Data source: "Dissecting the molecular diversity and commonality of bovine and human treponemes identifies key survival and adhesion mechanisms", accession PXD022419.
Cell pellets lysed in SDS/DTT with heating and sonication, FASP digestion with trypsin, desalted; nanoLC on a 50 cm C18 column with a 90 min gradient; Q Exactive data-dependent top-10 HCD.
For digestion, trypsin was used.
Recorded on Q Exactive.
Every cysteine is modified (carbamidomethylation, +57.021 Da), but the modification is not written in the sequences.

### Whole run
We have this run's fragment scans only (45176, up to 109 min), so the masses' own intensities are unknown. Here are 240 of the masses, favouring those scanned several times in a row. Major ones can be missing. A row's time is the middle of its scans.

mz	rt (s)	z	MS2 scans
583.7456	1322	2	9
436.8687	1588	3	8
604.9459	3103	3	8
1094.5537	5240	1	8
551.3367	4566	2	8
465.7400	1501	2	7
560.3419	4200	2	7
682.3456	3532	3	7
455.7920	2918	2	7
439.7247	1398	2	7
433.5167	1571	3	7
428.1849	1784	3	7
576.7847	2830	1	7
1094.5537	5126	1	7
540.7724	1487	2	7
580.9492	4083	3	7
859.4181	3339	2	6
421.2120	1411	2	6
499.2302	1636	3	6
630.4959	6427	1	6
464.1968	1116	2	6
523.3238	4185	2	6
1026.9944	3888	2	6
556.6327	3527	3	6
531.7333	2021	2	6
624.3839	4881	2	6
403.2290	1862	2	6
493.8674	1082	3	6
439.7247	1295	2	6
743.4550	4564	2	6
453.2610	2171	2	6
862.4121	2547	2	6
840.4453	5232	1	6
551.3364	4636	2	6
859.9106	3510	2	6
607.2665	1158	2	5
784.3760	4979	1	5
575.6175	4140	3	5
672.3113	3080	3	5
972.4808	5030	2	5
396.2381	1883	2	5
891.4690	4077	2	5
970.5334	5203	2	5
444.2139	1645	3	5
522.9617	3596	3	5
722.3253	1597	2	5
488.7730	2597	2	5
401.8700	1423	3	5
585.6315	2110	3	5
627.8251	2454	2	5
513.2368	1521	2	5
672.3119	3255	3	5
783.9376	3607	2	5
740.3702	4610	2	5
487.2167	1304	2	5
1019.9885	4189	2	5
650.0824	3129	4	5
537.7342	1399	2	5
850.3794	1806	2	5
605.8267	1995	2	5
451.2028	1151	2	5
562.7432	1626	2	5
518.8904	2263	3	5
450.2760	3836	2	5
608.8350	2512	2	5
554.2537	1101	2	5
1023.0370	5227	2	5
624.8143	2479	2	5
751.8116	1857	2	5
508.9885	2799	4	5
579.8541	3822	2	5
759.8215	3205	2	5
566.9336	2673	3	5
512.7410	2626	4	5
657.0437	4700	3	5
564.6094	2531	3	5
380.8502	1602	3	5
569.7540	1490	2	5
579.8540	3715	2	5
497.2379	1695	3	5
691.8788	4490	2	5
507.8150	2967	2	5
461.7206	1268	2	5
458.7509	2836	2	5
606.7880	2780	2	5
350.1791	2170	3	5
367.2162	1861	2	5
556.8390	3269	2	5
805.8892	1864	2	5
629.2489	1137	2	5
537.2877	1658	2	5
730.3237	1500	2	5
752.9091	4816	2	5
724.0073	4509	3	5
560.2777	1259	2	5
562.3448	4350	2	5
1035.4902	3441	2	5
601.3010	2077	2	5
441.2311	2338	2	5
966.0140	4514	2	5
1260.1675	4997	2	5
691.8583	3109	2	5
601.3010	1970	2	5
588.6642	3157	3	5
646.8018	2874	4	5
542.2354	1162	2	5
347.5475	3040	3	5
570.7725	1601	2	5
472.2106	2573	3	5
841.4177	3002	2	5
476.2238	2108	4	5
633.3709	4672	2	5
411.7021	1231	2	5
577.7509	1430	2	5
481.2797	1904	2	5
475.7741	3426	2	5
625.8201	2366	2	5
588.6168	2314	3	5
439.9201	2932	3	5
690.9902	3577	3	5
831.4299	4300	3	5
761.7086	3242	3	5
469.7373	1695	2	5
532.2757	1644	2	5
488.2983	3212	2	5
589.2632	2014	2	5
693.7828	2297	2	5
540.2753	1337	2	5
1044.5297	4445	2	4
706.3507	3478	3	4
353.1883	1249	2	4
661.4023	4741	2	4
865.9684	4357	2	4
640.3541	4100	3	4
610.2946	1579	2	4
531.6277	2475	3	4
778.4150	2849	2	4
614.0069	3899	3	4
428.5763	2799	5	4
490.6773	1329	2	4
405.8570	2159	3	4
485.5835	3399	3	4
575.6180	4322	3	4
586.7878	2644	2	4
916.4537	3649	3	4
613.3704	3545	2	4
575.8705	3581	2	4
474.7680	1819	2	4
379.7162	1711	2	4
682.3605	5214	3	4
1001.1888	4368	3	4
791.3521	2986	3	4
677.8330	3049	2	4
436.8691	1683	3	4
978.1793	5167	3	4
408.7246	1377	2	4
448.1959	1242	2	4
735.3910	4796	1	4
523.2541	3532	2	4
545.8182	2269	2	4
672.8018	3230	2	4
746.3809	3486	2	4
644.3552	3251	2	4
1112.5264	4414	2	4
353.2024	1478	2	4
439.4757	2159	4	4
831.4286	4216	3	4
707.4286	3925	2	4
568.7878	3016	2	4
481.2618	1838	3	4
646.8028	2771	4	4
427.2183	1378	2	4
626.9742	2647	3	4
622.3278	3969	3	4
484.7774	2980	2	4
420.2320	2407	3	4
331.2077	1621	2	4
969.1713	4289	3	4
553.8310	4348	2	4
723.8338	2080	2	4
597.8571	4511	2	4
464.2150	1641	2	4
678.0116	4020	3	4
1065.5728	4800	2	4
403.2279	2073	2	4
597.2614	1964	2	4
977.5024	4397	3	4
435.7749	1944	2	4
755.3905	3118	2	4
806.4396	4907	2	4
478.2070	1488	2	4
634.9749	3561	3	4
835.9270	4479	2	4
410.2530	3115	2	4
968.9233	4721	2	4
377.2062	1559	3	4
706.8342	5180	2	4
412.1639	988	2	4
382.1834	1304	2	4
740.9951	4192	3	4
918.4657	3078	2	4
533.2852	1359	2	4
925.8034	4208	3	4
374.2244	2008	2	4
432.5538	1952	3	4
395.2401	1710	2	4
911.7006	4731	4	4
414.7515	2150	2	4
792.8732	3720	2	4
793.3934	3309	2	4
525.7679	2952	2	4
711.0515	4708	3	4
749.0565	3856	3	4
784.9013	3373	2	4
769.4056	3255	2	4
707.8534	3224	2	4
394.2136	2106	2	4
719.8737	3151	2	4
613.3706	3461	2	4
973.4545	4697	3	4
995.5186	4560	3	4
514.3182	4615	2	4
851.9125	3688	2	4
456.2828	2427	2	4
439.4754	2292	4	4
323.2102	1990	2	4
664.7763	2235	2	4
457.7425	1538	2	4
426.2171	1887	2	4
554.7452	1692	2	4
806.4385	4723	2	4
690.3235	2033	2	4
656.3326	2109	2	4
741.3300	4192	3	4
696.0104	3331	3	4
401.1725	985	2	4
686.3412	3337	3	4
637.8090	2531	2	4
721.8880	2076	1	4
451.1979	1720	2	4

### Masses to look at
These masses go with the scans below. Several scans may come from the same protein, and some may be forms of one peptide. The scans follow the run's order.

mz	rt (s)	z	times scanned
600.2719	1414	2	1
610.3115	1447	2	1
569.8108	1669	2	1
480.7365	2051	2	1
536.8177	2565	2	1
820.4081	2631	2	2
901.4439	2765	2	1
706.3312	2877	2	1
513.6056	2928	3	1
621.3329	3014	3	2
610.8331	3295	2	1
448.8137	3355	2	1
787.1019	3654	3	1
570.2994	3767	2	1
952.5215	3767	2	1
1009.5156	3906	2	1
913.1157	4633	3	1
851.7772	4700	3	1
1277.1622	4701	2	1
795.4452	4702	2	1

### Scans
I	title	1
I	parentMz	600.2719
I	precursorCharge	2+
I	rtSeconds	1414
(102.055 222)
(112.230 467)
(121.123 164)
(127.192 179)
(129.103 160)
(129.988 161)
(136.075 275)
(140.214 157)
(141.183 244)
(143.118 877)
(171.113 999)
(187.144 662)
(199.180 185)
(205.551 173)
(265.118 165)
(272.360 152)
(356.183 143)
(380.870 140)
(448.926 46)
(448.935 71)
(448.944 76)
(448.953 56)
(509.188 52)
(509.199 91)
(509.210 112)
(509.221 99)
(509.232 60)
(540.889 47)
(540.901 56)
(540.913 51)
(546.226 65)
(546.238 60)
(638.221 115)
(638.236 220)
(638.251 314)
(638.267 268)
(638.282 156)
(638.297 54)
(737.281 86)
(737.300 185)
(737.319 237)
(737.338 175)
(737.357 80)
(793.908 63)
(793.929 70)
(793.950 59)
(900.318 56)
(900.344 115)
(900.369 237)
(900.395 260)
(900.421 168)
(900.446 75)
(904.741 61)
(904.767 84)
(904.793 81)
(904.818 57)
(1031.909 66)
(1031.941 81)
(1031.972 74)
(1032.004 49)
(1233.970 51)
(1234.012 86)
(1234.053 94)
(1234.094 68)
Top candidate: VAEYVESSCR - 99%
From: Ribonuclease Z (rnz, S6A2D0, Treponema pedis)
Fragment ions:
102.055 → imm E
136.075 → imm Y
143.118 → a2
171.113 → b2
509.210 → y4
638.251 → y5
737.319 → y6

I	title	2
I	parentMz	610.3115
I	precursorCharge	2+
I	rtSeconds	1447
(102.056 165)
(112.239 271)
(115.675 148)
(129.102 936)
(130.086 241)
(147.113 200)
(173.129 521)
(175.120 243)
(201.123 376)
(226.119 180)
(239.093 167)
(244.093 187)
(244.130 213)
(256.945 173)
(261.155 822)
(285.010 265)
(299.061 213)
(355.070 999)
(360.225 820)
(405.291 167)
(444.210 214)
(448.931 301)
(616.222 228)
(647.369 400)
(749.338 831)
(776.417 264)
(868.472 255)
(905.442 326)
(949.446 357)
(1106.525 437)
Top candidate: ISNEESSIVNK - 99%
From: Uncharacterized protein (TPE_0513, S6A808, Treponema pedis)
Fragment ions:
102.056 → imm E
129.102 → y1-18
130.086 → y1-17
147.113 → y1
173.129 → a2
201.123 → b2
244.093 → internal NE
244.130 → y2-17
261.155 → y2
360.225 → y3
444.210 → b4
647.369 → y6
776.417 → y7
905.442 → y8
1106.525 → y10

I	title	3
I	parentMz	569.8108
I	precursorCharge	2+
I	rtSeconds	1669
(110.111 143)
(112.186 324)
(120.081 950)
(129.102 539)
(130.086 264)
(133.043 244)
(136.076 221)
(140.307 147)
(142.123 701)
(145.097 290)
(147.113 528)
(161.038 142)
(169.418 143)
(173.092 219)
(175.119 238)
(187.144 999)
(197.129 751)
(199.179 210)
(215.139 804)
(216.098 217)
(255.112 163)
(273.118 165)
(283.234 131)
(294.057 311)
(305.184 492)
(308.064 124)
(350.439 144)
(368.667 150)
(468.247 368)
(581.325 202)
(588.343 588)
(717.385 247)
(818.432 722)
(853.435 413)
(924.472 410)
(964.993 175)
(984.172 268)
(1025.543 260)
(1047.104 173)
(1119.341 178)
Top candidate: ITAGSQIYSAK - 99%
From: Aminoglycoside phosphotransferase domain-containing protein (TPE_0528, S6A811, Treponema pedis)
Fragment ions:
129.102 → y1-18
130.086 → y1-17
136.076 → imm Y
145.097 → internal TA-28
147.113 → y1
173.092 → internal TA
187.144 → a2
197.129 → b2-18
215.139 → b2
216.098 → internal SQ
273.118 → internal GSQ
305.184 → y3
468.247 → y4
581.325 → y5
853.435 → y8
924.472 → y9
1025.543 → y10

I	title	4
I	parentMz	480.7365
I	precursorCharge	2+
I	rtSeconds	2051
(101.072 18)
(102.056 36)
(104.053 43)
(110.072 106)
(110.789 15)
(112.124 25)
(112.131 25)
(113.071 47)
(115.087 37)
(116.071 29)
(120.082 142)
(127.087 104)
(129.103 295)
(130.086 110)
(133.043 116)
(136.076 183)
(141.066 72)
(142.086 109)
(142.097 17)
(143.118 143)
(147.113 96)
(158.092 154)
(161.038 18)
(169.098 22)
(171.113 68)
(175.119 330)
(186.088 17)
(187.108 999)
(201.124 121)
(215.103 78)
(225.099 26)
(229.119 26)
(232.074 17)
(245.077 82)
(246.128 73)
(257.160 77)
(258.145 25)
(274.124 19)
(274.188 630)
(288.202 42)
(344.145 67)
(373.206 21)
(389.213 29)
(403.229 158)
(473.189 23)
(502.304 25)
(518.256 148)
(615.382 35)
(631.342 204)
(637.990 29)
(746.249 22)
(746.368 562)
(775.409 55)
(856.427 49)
Top candidate: DVDIDEVR - 99%
From: Glutamate dehydrogenase (gdhA, S6A4N9, Treponema pedis)
Fragment ions:
102.056 → imm E
158.092 → y1-17
175.119 → y1
187.108 → a2
201.124 → internal DI-28
215.103 → b2
229.119 → internal DI
245.077 → internal DE
257.160 → y2-17
274.188 → y2
344.145 → internal DID
403.229 → y3
473.189 → internal DIDE
518.256 → y4
631.342 → y5
746.368 → y6

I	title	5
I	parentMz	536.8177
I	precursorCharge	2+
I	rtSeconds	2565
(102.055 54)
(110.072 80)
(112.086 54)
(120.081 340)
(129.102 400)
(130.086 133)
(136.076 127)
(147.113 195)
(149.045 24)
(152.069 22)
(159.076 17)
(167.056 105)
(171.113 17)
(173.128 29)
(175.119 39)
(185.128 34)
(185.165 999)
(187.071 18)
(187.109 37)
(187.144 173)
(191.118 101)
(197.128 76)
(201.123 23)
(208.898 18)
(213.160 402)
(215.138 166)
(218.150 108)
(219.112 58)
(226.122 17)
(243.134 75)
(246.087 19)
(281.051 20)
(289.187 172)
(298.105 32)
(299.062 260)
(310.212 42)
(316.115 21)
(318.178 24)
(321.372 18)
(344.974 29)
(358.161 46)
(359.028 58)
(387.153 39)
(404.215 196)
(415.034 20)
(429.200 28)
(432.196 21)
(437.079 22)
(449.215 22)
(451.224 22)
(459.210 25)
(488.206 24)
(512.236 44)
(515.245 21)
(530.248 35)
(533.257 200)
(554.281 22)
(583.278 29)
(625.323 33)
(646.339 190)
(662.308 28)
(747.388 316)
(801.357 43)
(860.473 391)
Top candidate: LVLTIEDAAK - 99%
From: Glutamate dehydrogenase (gdhA, S6A4N9, Treponema pedis)
Fragment ions:
102.055 → imm E
129.102 → y1-18
130.086 → y1-17
147.113 → y1
159.076 → internal DA-28
185.165 → a2
187.071 → internal DA
187.144 → internal LT-28
197.128 → internal LT-18
201.123 → y2-17
213.160 → b2
215.138 → internal LT
218.150 → y2
243.134 → internal IE
289.187 → y3
298.105 → internal EDA-18
316.115 → internal EDA
358.161 → internal IED
387.153 → internal EDAA
404.215 → y4
429.200 → internal IEDA
459.210 → internal TIED
515.245 → y5-18
533.257 → y5
646.339 → y6
747.388 → y7
860.473 → y8

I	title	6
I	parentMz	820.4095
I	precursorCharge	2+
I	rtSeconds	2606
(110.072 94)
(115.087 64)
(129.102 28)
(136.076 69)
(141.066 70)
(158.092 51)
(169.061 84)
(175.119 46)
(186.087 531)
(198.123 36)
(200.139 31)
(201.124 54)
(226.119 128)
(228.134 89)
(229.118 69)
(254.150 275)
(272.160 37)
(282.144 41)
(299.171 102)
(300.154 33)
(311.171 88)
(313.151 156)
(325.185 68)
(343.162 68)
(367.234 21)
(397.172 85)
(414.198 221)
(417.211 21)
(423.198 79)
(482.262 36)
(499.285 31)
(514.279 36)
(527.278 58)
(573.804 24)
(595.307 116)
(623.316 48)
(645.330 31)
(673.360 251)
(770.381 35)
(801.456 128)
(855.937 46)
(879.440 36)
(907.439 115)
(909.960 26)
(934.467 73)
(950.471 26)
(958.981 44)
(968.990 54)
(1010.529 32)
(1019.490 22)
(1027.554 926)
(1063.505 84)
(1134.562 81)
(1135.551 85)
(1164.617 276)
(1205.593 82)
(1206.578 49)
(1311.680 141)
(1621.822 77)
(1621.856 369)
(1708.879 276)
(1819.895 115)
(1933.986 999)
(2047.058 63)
Top candidate: ASLYAAENPYSLNAR - 90%
From: Lipoprotein (TPE_0730, S6A344, Treponema pedis)
Fragment ions:
136.076 → imm Y
141.066 → b2-18
158.092 → y1-17
175.119 → y1
254.150 → b3-18
272.160 → b3
417.211 → b4-18
934.467 → y8
1063.505 → y9
1134.562 → y10
1205.593 → y11

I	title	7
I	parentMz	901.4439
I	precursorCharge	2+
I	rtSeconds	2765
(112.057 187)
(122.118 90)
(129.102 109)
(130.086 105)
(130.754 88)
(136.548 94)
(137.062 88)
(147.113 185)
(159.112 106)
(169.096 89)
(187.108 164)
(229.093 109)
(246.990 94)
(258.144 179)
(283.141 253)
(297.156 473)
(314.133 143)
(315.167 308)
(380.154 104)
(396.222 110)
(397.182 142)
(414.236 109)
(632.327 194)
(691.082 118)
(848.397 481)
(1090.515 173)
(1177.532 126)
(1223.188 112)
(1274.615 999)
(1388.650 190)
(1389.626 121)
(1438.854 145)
Top candidate: GGISVNPSELSENELEK - 90%
From: Glutamate dehydrogenase (gdhA, S6A4N9, Treponema pedis)
Fragment ions:
129.102 → y1-18
130.086 → y1-17
147.113 → y1
159.112 → internal SV-28
169.096 → internal SV-18
187.108 → internal SV
258.144 → y2-18
297.156 → b4-18
314.133 → internal PSE
315.167 → b4
396.222 → b5-18
414.236 → b5
632.327 → y5
848.397 → y7
1090.515 → y9
1274.615 → y11
1388.650 → y12

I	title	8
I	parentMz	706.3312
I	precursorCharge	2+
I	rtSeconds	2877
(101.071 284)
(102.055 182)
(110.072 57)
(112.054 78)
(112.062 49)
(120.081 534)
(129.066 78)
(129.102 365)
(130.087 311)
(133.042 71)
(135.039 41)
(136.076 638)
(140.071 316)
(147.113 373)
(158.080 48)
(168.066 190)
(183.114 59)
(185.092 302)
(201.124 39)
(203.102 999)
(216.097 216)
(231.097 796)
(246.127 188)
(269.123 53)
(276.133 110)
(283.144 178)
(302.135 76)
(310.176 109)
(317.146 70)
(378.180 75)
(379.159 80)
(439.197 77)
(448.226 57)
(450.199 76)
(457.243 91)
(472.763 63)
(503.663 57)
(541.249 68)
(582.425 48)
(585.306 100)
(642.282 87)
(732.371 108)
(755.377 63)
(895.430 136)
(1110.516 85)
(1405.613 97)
Top candidate: TEASQYFQFYK - 99%
From: Aminoglycoside phosphotransferase domain-containing protein (TPE_0528, S6A811, Treponema pedis)
Fragment ions:
101.071 → imm Q
102.055 → imm E
120.081 → imm F
129.102 → y1-18
130.087 → y1-17
136.076 → imm Y
147.113 → y1
203.102 → a2
216.097 → internal SQ
231.097 → b2
276.133 → internal FQ
302.135 → b3
310.176 → y2
379.159 → internal SQY
439.197 → internal QYF
448.226 → y6^2
450.199 → internal ASQY
457.243 → y3
585.306 → y4
732.371 → y5
895.430 → y6
1110.516 → y8

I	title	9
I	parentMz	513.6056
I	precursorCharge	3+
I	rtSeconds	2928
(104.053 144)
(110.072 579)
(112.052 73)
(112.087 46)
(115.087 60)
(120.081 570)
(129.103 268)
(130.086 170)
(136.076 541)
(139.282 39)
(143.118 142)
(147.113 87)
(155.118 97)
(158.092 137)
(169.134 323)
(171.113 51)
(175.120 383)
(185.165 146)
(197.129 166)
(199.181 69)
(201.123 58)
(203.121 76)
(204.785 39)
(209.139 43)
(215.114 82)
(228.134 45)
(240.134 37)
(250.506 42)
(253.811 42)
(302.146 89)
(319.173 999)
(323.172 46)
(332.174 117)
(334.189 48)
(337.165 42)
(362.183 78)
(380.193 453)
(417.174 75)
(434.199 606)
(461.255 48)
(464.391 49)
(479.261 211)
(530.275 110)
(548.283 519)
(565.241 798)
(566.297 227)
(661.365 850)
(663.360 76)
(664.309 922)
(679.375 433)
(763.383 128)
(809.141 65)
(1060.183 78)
Top candidate: ELHVSIPVVMDSGR - 99%
From: Glutamate dehydrogenase (gdhA, S6A4N9, Treponema pedis)
Fragment ions:
104.053 → imm M
110.072 → imm H
112.087 → imm R-17
158.092 → y1-17
169.134 → internal PV-28
175.120 → y1
197.129 → internal PV
201.123 → internal SI
215.114 → y2-17
240.134 → b4^2
302.146 → y3-17
319.173 → y3
362.183 → b3-18
380.193 → b3
417.174 → y4-17
434.199 → y4
461.255 → b4-18
479.261 → b4
548.283 → b5-18
565.241 → y5
566.297 → b5
661.365 → b6-18
664.309 → y6
679.375 → b6
763.383 → y7

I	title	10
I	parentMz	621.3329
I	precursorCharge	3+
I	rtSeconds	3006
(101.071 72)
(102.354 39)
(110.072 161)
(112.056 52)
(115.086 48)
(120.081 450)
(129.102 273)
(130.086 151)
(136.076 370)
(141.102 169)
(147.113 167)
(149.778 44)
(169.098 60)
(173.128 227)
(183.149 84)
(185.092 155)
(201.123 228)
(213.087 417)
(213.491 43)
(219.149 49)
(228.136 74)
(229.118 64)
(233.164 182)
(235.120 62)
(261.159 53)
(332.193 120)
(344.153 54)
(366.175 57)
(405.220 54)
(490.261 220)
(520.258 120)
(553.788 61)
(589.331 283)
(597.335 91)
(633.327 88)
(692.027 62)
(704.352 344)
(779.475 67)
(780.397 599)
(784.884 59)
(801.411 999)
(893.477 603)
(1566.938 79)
Top candidate: FIGPHIDIPAPDVGTNAK - 99%
From: Glutamate dehydrogenase (gdhA, S6A4N9, Treponema pedis)
Fragment ions:
110.072 → imm H
120.081 → imm F
129.102 → y1-18
130.086 → y1-17
141.102 → internal PA-28
147.113 → y1
169.098 → internal PA
185.092 → internal PD-28
201.123 → y2-17
213.087 → internal PD
229.118 → internal ID
233.164 → a2
235.120 → internal PH
261.159 → b2
332.193 → y3
344.153 → internal GTNA
366.175 → internal HID
490.261 → y5
589.331 → y6
704.352 → y7
780.397 → b7
801.411 → y8
893.477 → b8

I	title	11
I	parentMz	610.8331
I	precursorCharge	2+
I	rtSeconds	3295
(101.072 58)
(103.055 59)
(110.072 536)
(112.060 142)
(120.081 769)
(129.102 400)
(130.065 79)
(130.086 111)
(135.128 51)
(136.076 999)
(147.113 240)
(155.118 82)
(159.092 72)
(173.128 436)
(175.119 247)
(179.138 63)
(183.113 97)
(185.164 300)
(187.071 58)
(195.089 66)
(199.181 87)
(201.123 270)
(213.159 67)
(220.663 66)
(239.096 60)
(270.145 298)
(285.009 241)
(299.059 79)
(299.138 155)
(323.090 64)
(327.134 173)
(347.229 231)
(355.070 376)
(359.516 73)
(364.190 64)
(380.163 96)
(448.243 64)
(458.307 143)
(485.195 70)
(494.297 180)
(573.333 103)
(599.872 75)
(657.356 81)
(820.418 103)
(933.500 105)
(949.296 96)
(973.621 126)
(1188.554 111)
Top candidate: LSSLYYFSLK - 99%
From: Uncharacterized protein (TPE_0513, S6A808, Treponema pedis)
Fragment ions:
120.081 → imm F
129.102 → y1-18
130.086 → y1-17
136.076 → imm Y
147.113 → y1
173.128 → a2
183.113 → b2-18
201.123 → b2
270.145 → b3-18
299.138 → internal YY-28
327.134 → internal YY
347.229 → y3
494.297 → y4
657.356 → y5
820.418 → y6
933.500 → y7

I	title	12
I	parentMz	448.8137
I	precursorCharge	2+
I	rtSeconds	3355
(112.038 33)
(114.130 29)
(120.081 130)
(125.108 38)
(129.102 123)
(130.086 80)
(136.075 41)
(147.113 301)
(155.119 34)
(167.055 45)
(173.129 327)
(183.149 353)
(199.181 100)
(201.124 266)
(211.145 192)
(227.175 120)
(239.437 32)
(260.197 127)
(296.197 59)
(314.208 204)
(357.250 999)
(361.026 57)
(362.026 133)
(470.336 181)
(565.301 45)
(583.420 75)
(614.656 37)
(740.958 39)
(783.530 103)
Top candidate: LSLLLPIK - 99%
From: Lipoprotein (TPE_0730, S6A344, Treponema pedis)
Fragment ions:
129.102 → y1-18
130.086 → y1-17
147.113 → y1
173.129 → a2
183.149 → internal LP-28
199.181 → internal LL-28
201.124 → b2
211.145 → internal LP
227.175 → internal LL
260.197 → y2
296.197 → b3-18
314.208 → b3
357.250 → y3
470.336 → y4
583.420 → y5
783.530 → y7

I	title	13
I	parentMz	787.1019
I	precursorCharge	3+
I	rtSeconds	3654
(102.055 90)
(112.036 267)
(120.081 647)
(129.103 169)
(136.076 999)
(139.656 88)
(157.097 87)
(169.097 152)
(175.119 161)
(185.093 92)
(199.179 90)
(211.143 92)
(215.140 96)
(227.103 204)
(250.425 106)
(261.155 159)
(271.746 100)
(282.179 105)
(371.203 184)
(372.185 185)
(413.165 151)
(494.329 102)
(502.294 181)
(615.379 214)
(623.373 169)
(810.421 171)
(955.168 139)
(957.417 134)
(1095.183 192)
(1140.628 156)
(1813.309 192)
Top candidate: APIIVEAANGPVSPEADIILQNK - 90%
From: Glutamate dehydrogenase (gdhA, S6A4N9, Treponema pedis)
Fragment ions:
102.055 → imm E
129.103 → y1-18
169.097 → b2
261.155 → y2
282.179 → b3
371.203 → y3-18
372.185 → y3-17
413.165 → internal PEAD
494.329 → b5
502.294 → y4
615.379 → y5
623.373 → b6
1140.628 → y10

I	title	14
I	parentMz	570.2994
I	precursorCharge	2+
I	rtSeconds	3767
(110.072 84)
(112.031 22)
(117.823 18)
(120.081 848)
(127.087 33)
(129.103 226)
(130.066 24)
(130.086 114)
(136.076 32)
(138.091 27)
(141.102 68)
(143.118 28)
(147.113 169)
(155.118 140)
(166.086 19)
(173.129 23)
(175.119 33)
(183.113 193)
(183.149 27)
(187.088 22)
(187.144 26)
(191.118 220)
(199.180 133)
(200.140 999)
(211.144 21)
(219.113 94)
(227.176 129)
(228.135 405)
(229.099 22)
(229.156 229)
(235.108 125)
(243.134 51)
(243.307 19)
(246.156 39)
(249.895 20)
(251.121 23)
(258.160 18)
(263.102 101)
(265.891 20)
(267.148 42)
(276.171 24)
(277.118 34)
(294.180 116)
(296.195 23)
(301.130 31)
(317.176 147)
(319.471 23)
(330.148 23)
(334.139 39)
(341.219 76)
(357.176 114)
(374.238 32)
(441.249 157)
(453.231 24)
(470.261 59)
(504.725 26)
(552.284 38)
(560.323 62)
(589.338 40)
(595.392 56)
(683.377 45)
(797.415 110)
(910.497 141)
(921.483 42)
Top candidate: AFDFVWNLK - 95%
From: Glutamate dehydrogenase (gdhA, S6A4N9, Treponema pedis)
Fragment ions:
120.081 → imm F
129.103 → y1-18
130.086 → y1-17
147.113 → y1
191.118 → a2
219.113 → b2
334.139 → b3
374.238 → y3
560.323 → y4
921.483 → y7
Further peaks fit a co-eluting peptide: NLLNIEFFK/2 at m/z 569.32, with b2 228.135, y2 294.180, b3 341.219, y3 441.249, y5 683.377, y6 797.415, y7 910.497

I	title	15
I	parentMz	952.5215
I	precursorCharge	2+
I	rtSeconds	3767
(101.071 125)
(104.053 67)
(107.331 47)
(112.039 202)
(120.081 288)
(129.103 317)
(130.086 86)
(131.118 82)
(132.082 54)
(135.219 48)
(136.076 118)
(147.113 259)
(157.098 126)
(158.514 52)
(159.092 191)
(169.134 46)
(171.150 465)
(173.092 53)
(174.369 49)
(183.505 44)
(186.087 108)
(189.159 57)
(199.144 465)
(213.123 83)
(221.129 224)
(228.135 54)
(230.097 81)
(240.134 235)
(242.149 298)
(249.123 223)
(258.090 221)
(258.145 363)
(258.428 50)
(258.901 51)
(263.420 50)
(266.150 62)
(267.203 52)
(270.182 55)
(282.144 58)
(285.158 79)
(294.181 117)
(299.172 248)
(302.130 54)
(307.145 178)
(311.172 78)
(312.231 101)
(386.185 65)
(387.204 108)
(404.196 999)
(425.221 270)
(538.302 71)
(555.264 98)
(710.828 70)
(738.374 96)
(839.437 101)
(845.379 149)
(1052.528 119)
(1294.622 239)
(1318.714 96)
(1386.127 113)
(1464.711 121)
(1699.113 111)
Top candidate: VVIQGLGNAGGVTAELMFK - 99%
From: Glutamate dehydrogenase (gdhA, S6A4N9, Treponema pedis)
Fragment ions:
101.071 → imm Q
104.053 → imm M
120.081 → imm F
129.103 → y1-18
130.086 → y1-17
147.113 → y1
171.150 → a2
186.087 → internal AGG
199.144 → b2
228.135 → internal GLG
240.134 → internal GVT-18
258.145 → internal GVT
294.181 → y2
299.172 → internal IQG
312.231 → b3
425.221 → y3
538.302 → y4
738.374 → y6
839.437 → y7
1052.528 → y10
1294.622 → y13

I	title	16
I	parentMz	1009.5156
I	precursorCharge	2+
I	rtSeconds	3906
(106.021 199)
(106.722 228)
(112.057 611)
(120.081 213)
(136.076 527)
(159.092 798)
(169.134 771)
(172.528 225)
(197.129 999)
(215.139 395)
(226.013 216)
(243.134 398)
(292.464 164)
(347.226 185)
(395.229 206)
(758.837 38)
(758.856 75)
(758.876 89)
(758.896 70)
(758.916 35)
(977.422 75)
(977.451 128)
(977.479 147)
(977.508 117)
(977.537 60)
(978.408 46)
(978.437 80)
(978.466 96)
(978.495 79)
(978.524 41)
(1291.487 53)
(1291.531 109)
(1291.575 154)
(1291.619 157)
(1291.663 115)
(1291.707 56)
Top candidate: LETPVWSNITEEAAESLK selected as M+1 - 60%
From: Aminoglycoside phosphotransferase domain-containing protein (TPE_0528, S6A811, Treponema pedis), if the peptide is right
Fragment ions:
159.092 → imm W
215.139 → a2
243.134 → b2
347.226 → y3
977.479 → y9
1291.619 → y12

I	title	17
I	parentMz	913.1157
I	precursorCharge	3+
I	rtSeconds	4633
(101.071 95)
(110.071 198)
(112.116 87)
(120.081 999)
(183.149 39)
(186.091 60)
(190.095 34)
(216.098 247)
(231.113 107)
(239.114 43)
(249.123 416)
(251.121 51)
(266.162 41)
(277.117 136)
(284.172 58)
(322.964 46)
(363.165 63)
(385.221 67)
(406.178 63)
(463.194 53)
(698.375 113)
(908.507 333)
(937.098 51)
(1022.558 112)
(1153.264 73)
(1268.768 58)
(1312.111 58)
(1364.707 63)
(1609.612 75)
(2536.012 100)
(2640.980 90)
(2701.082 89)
Top candidate: EFFGASQLSQFMDQVNPLAELTHK - 90%
From: DNA-directed RNA polymerase subunit beta (rpoB, A0AA87NM94, Treponema medium)
Fragment ions:
101.071 → imm Q
110.071 → imm H
120.081 → imm F
216.098 → internal SQ
239.114 → internal TH
249.123 → a2
266.162 → y2-18
277.117 → b2
284.172 → y2
363.165 → internal SQF
385.221 → y3
406.178 → b3-18
463.194 → b4-18
698.375 → y6
908.507 → y8
1022.558 → y9
1364.707 → y12

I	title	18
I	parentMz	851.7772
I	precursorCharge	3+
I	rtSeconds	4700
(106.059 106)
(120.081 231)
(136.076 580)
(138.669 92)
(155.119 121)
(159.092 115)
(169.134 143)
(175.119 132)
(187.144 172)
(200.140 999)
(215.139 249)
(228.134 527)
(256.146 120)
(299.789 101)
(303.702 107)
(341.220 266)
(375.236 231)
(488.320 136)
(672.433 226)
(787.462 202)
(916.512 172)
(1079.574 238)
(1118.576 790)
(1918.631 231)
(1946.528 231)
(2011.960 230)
Top candidate: NILVGFVPWNGYNYEDAILISR - 90%
From: DNA-directed RNA polymerase subunit beta (rpoB, A0AA87NM94, Treponema medium)
Fragment ions:
120.081 → imm F
136.076 → imm Y
159.092 → imm W
175.119 → y1
200.140 → a2
228.134 → b2
341.220 → b3
375.236 → y3
488.320 → y4
787.462 → y7
916.512 → y8
1079.574 → y9

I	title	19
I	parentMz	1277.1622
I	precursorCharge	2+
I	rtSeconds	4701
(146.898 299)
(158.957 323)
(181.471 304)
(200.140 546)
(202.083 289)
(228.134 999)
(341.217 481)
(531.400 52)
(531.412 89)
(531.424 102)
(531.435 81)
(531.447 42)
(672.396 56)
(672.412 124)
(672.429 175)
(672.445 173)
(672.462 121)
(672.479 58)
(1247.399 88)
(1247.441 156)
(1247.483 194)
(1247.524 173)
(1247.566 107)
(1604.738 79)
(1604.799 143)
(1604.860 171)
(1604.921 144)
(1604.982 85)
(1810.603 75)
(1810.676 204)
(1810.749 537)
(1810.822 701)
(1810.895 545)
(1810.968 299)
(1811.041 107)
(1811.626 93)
Top candidate: NILVGFVPWNGYNYEDAILISR - 60%
From: DNA-directed RNA polymerase subunit beta (rpoB, A0AA87NM94, Treponema medium), if the peptide is right
Fragment ions:
200.140 → a2
228.134 → b2
341.217 → b3
672.445 → y6
1810.895 → y15

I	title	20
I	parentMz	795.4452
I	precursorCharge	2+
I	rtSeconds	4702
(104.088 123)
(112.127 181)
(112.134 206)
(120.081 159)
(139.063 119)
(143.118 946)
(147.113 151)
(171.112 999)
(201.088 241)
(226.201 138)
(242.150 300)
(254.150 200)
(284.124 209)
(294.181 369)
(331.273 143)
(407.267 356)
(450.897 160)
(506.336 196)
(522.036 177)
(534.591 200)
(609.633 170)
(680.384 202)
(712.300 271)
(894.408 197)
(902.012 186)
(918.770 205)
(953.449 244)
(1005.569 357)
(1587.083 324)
Top candidate: GLAETLEEAGIVLFK - 99%
From: Uncharacterized protein (TPE_0513, S6A808, Treponema pedis)
Fragment ions:
120.081 → imm F
143.118 → a2
147.113 → y1
171.112 → b2
201.088 → internal AE
242.150 → b3
294.181 → y2
407.267 → y3
506.336 → y4
953.449 → b10-18
1005.569 → y9

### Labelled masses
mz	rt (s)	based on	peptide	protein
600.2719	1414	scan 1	VAEYVESSCR	rnz
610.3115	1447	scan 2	ISNEESSIVNK	Uncharacterized protein (S6A808)
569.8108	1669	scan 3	ITAGSQIYSAK	Aminoglycoside phosphotransferase domain-containing protein (S6A811)
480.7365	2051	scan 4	DVDIDEVR	gdhA
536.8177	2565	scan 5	LVLTIEDAAK	gdhA
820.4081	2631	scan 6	ASLYAAENPYSLNAR	Lipoprotein (S6A344)
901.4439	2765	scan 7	GGISVNPSELSENELEK	gdhA
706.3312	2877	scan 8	TEASQYFQFYK	Aminoglycoside phosphotransferase domain-containing protein (S6A811)
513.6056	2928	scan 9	ELHVSIPVVMDSGR	gdhA
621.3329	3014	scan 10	FIGPHIDIPAPDVGTNAK	gdhA
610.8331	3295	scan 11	LSSLYYFSLK	Uncharacterized protein (S6A808)
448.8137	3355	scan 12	LSLLLPIK	Lipoprotein (S6A344)
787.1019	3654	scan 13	APIIVEAANGPVSPEADIILQNK	gdhA
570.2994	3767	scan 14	AFDFVWNLK	gdhA
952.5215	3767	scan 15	VVIQGLGNAGGVTAELMFK	gdhA
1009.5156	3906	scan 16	LETPVWSNITEEAAESLK selected as M+1 (uncertain)	Aminoglycoside phosphotransferase domain-containing protein (S6A811), if the peptide is right
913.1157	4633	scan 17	EFFGASQLSQFMDQVNPLAELTHK	rpoB
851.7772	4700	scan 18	NILVGFVPWNGYNYEDAILISR	rpoB
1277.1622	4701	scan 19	NILVGFVPWNGYNYEDAILISR (uncertain)	rpoB, if the peptide is right
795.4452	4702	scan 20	GLAETLEEAGIVLFK	Uncharacterized protein (S6A808)

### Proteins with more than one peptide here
- Scans 2, 11 and 20: 3 peptides of Uncharacterized protein (TPE_0513, S6A808, Treponema pedis). These scans cover residues 163-173, 246-260 and 457-466 of its 579 residues.
- Scans 3 and 8: 2 peptides of Aminoglycoside phosphotransferase domain-containing protein (TPE_0528, S6A811, Treponema pedis). These scans cover residues 34-44 and 142-152 of its 298 residues. Scan 16 may belong here too.
- Scans 4, 5, 7, 9, 10, 13, 14 and 15: 8 peptides of Glutamate dehydrogenase (gdhA, S6A4N9, Treponema pedis). These scans cover residues 8-17, 35-48, 75-82, 104-120, 132-149, 211-229, 307-329 and 376-384 of its 412 residues.
- Scans 6 and 12: 2 peptides of Lipoprotein (TPE_0730, S6A344, Treponema pedis). These scans cover residues 133-140 and 149-163 of its 792 residues.
- Scans 17 and 18: 2 peptides of DNA-directed RNA polymerase subunit beta (rpoB, A0AA87NM94, Treponema medium). These scans cover residues 461-484 and 754-775 of its 1165 residues. Scan 19 may belong here too.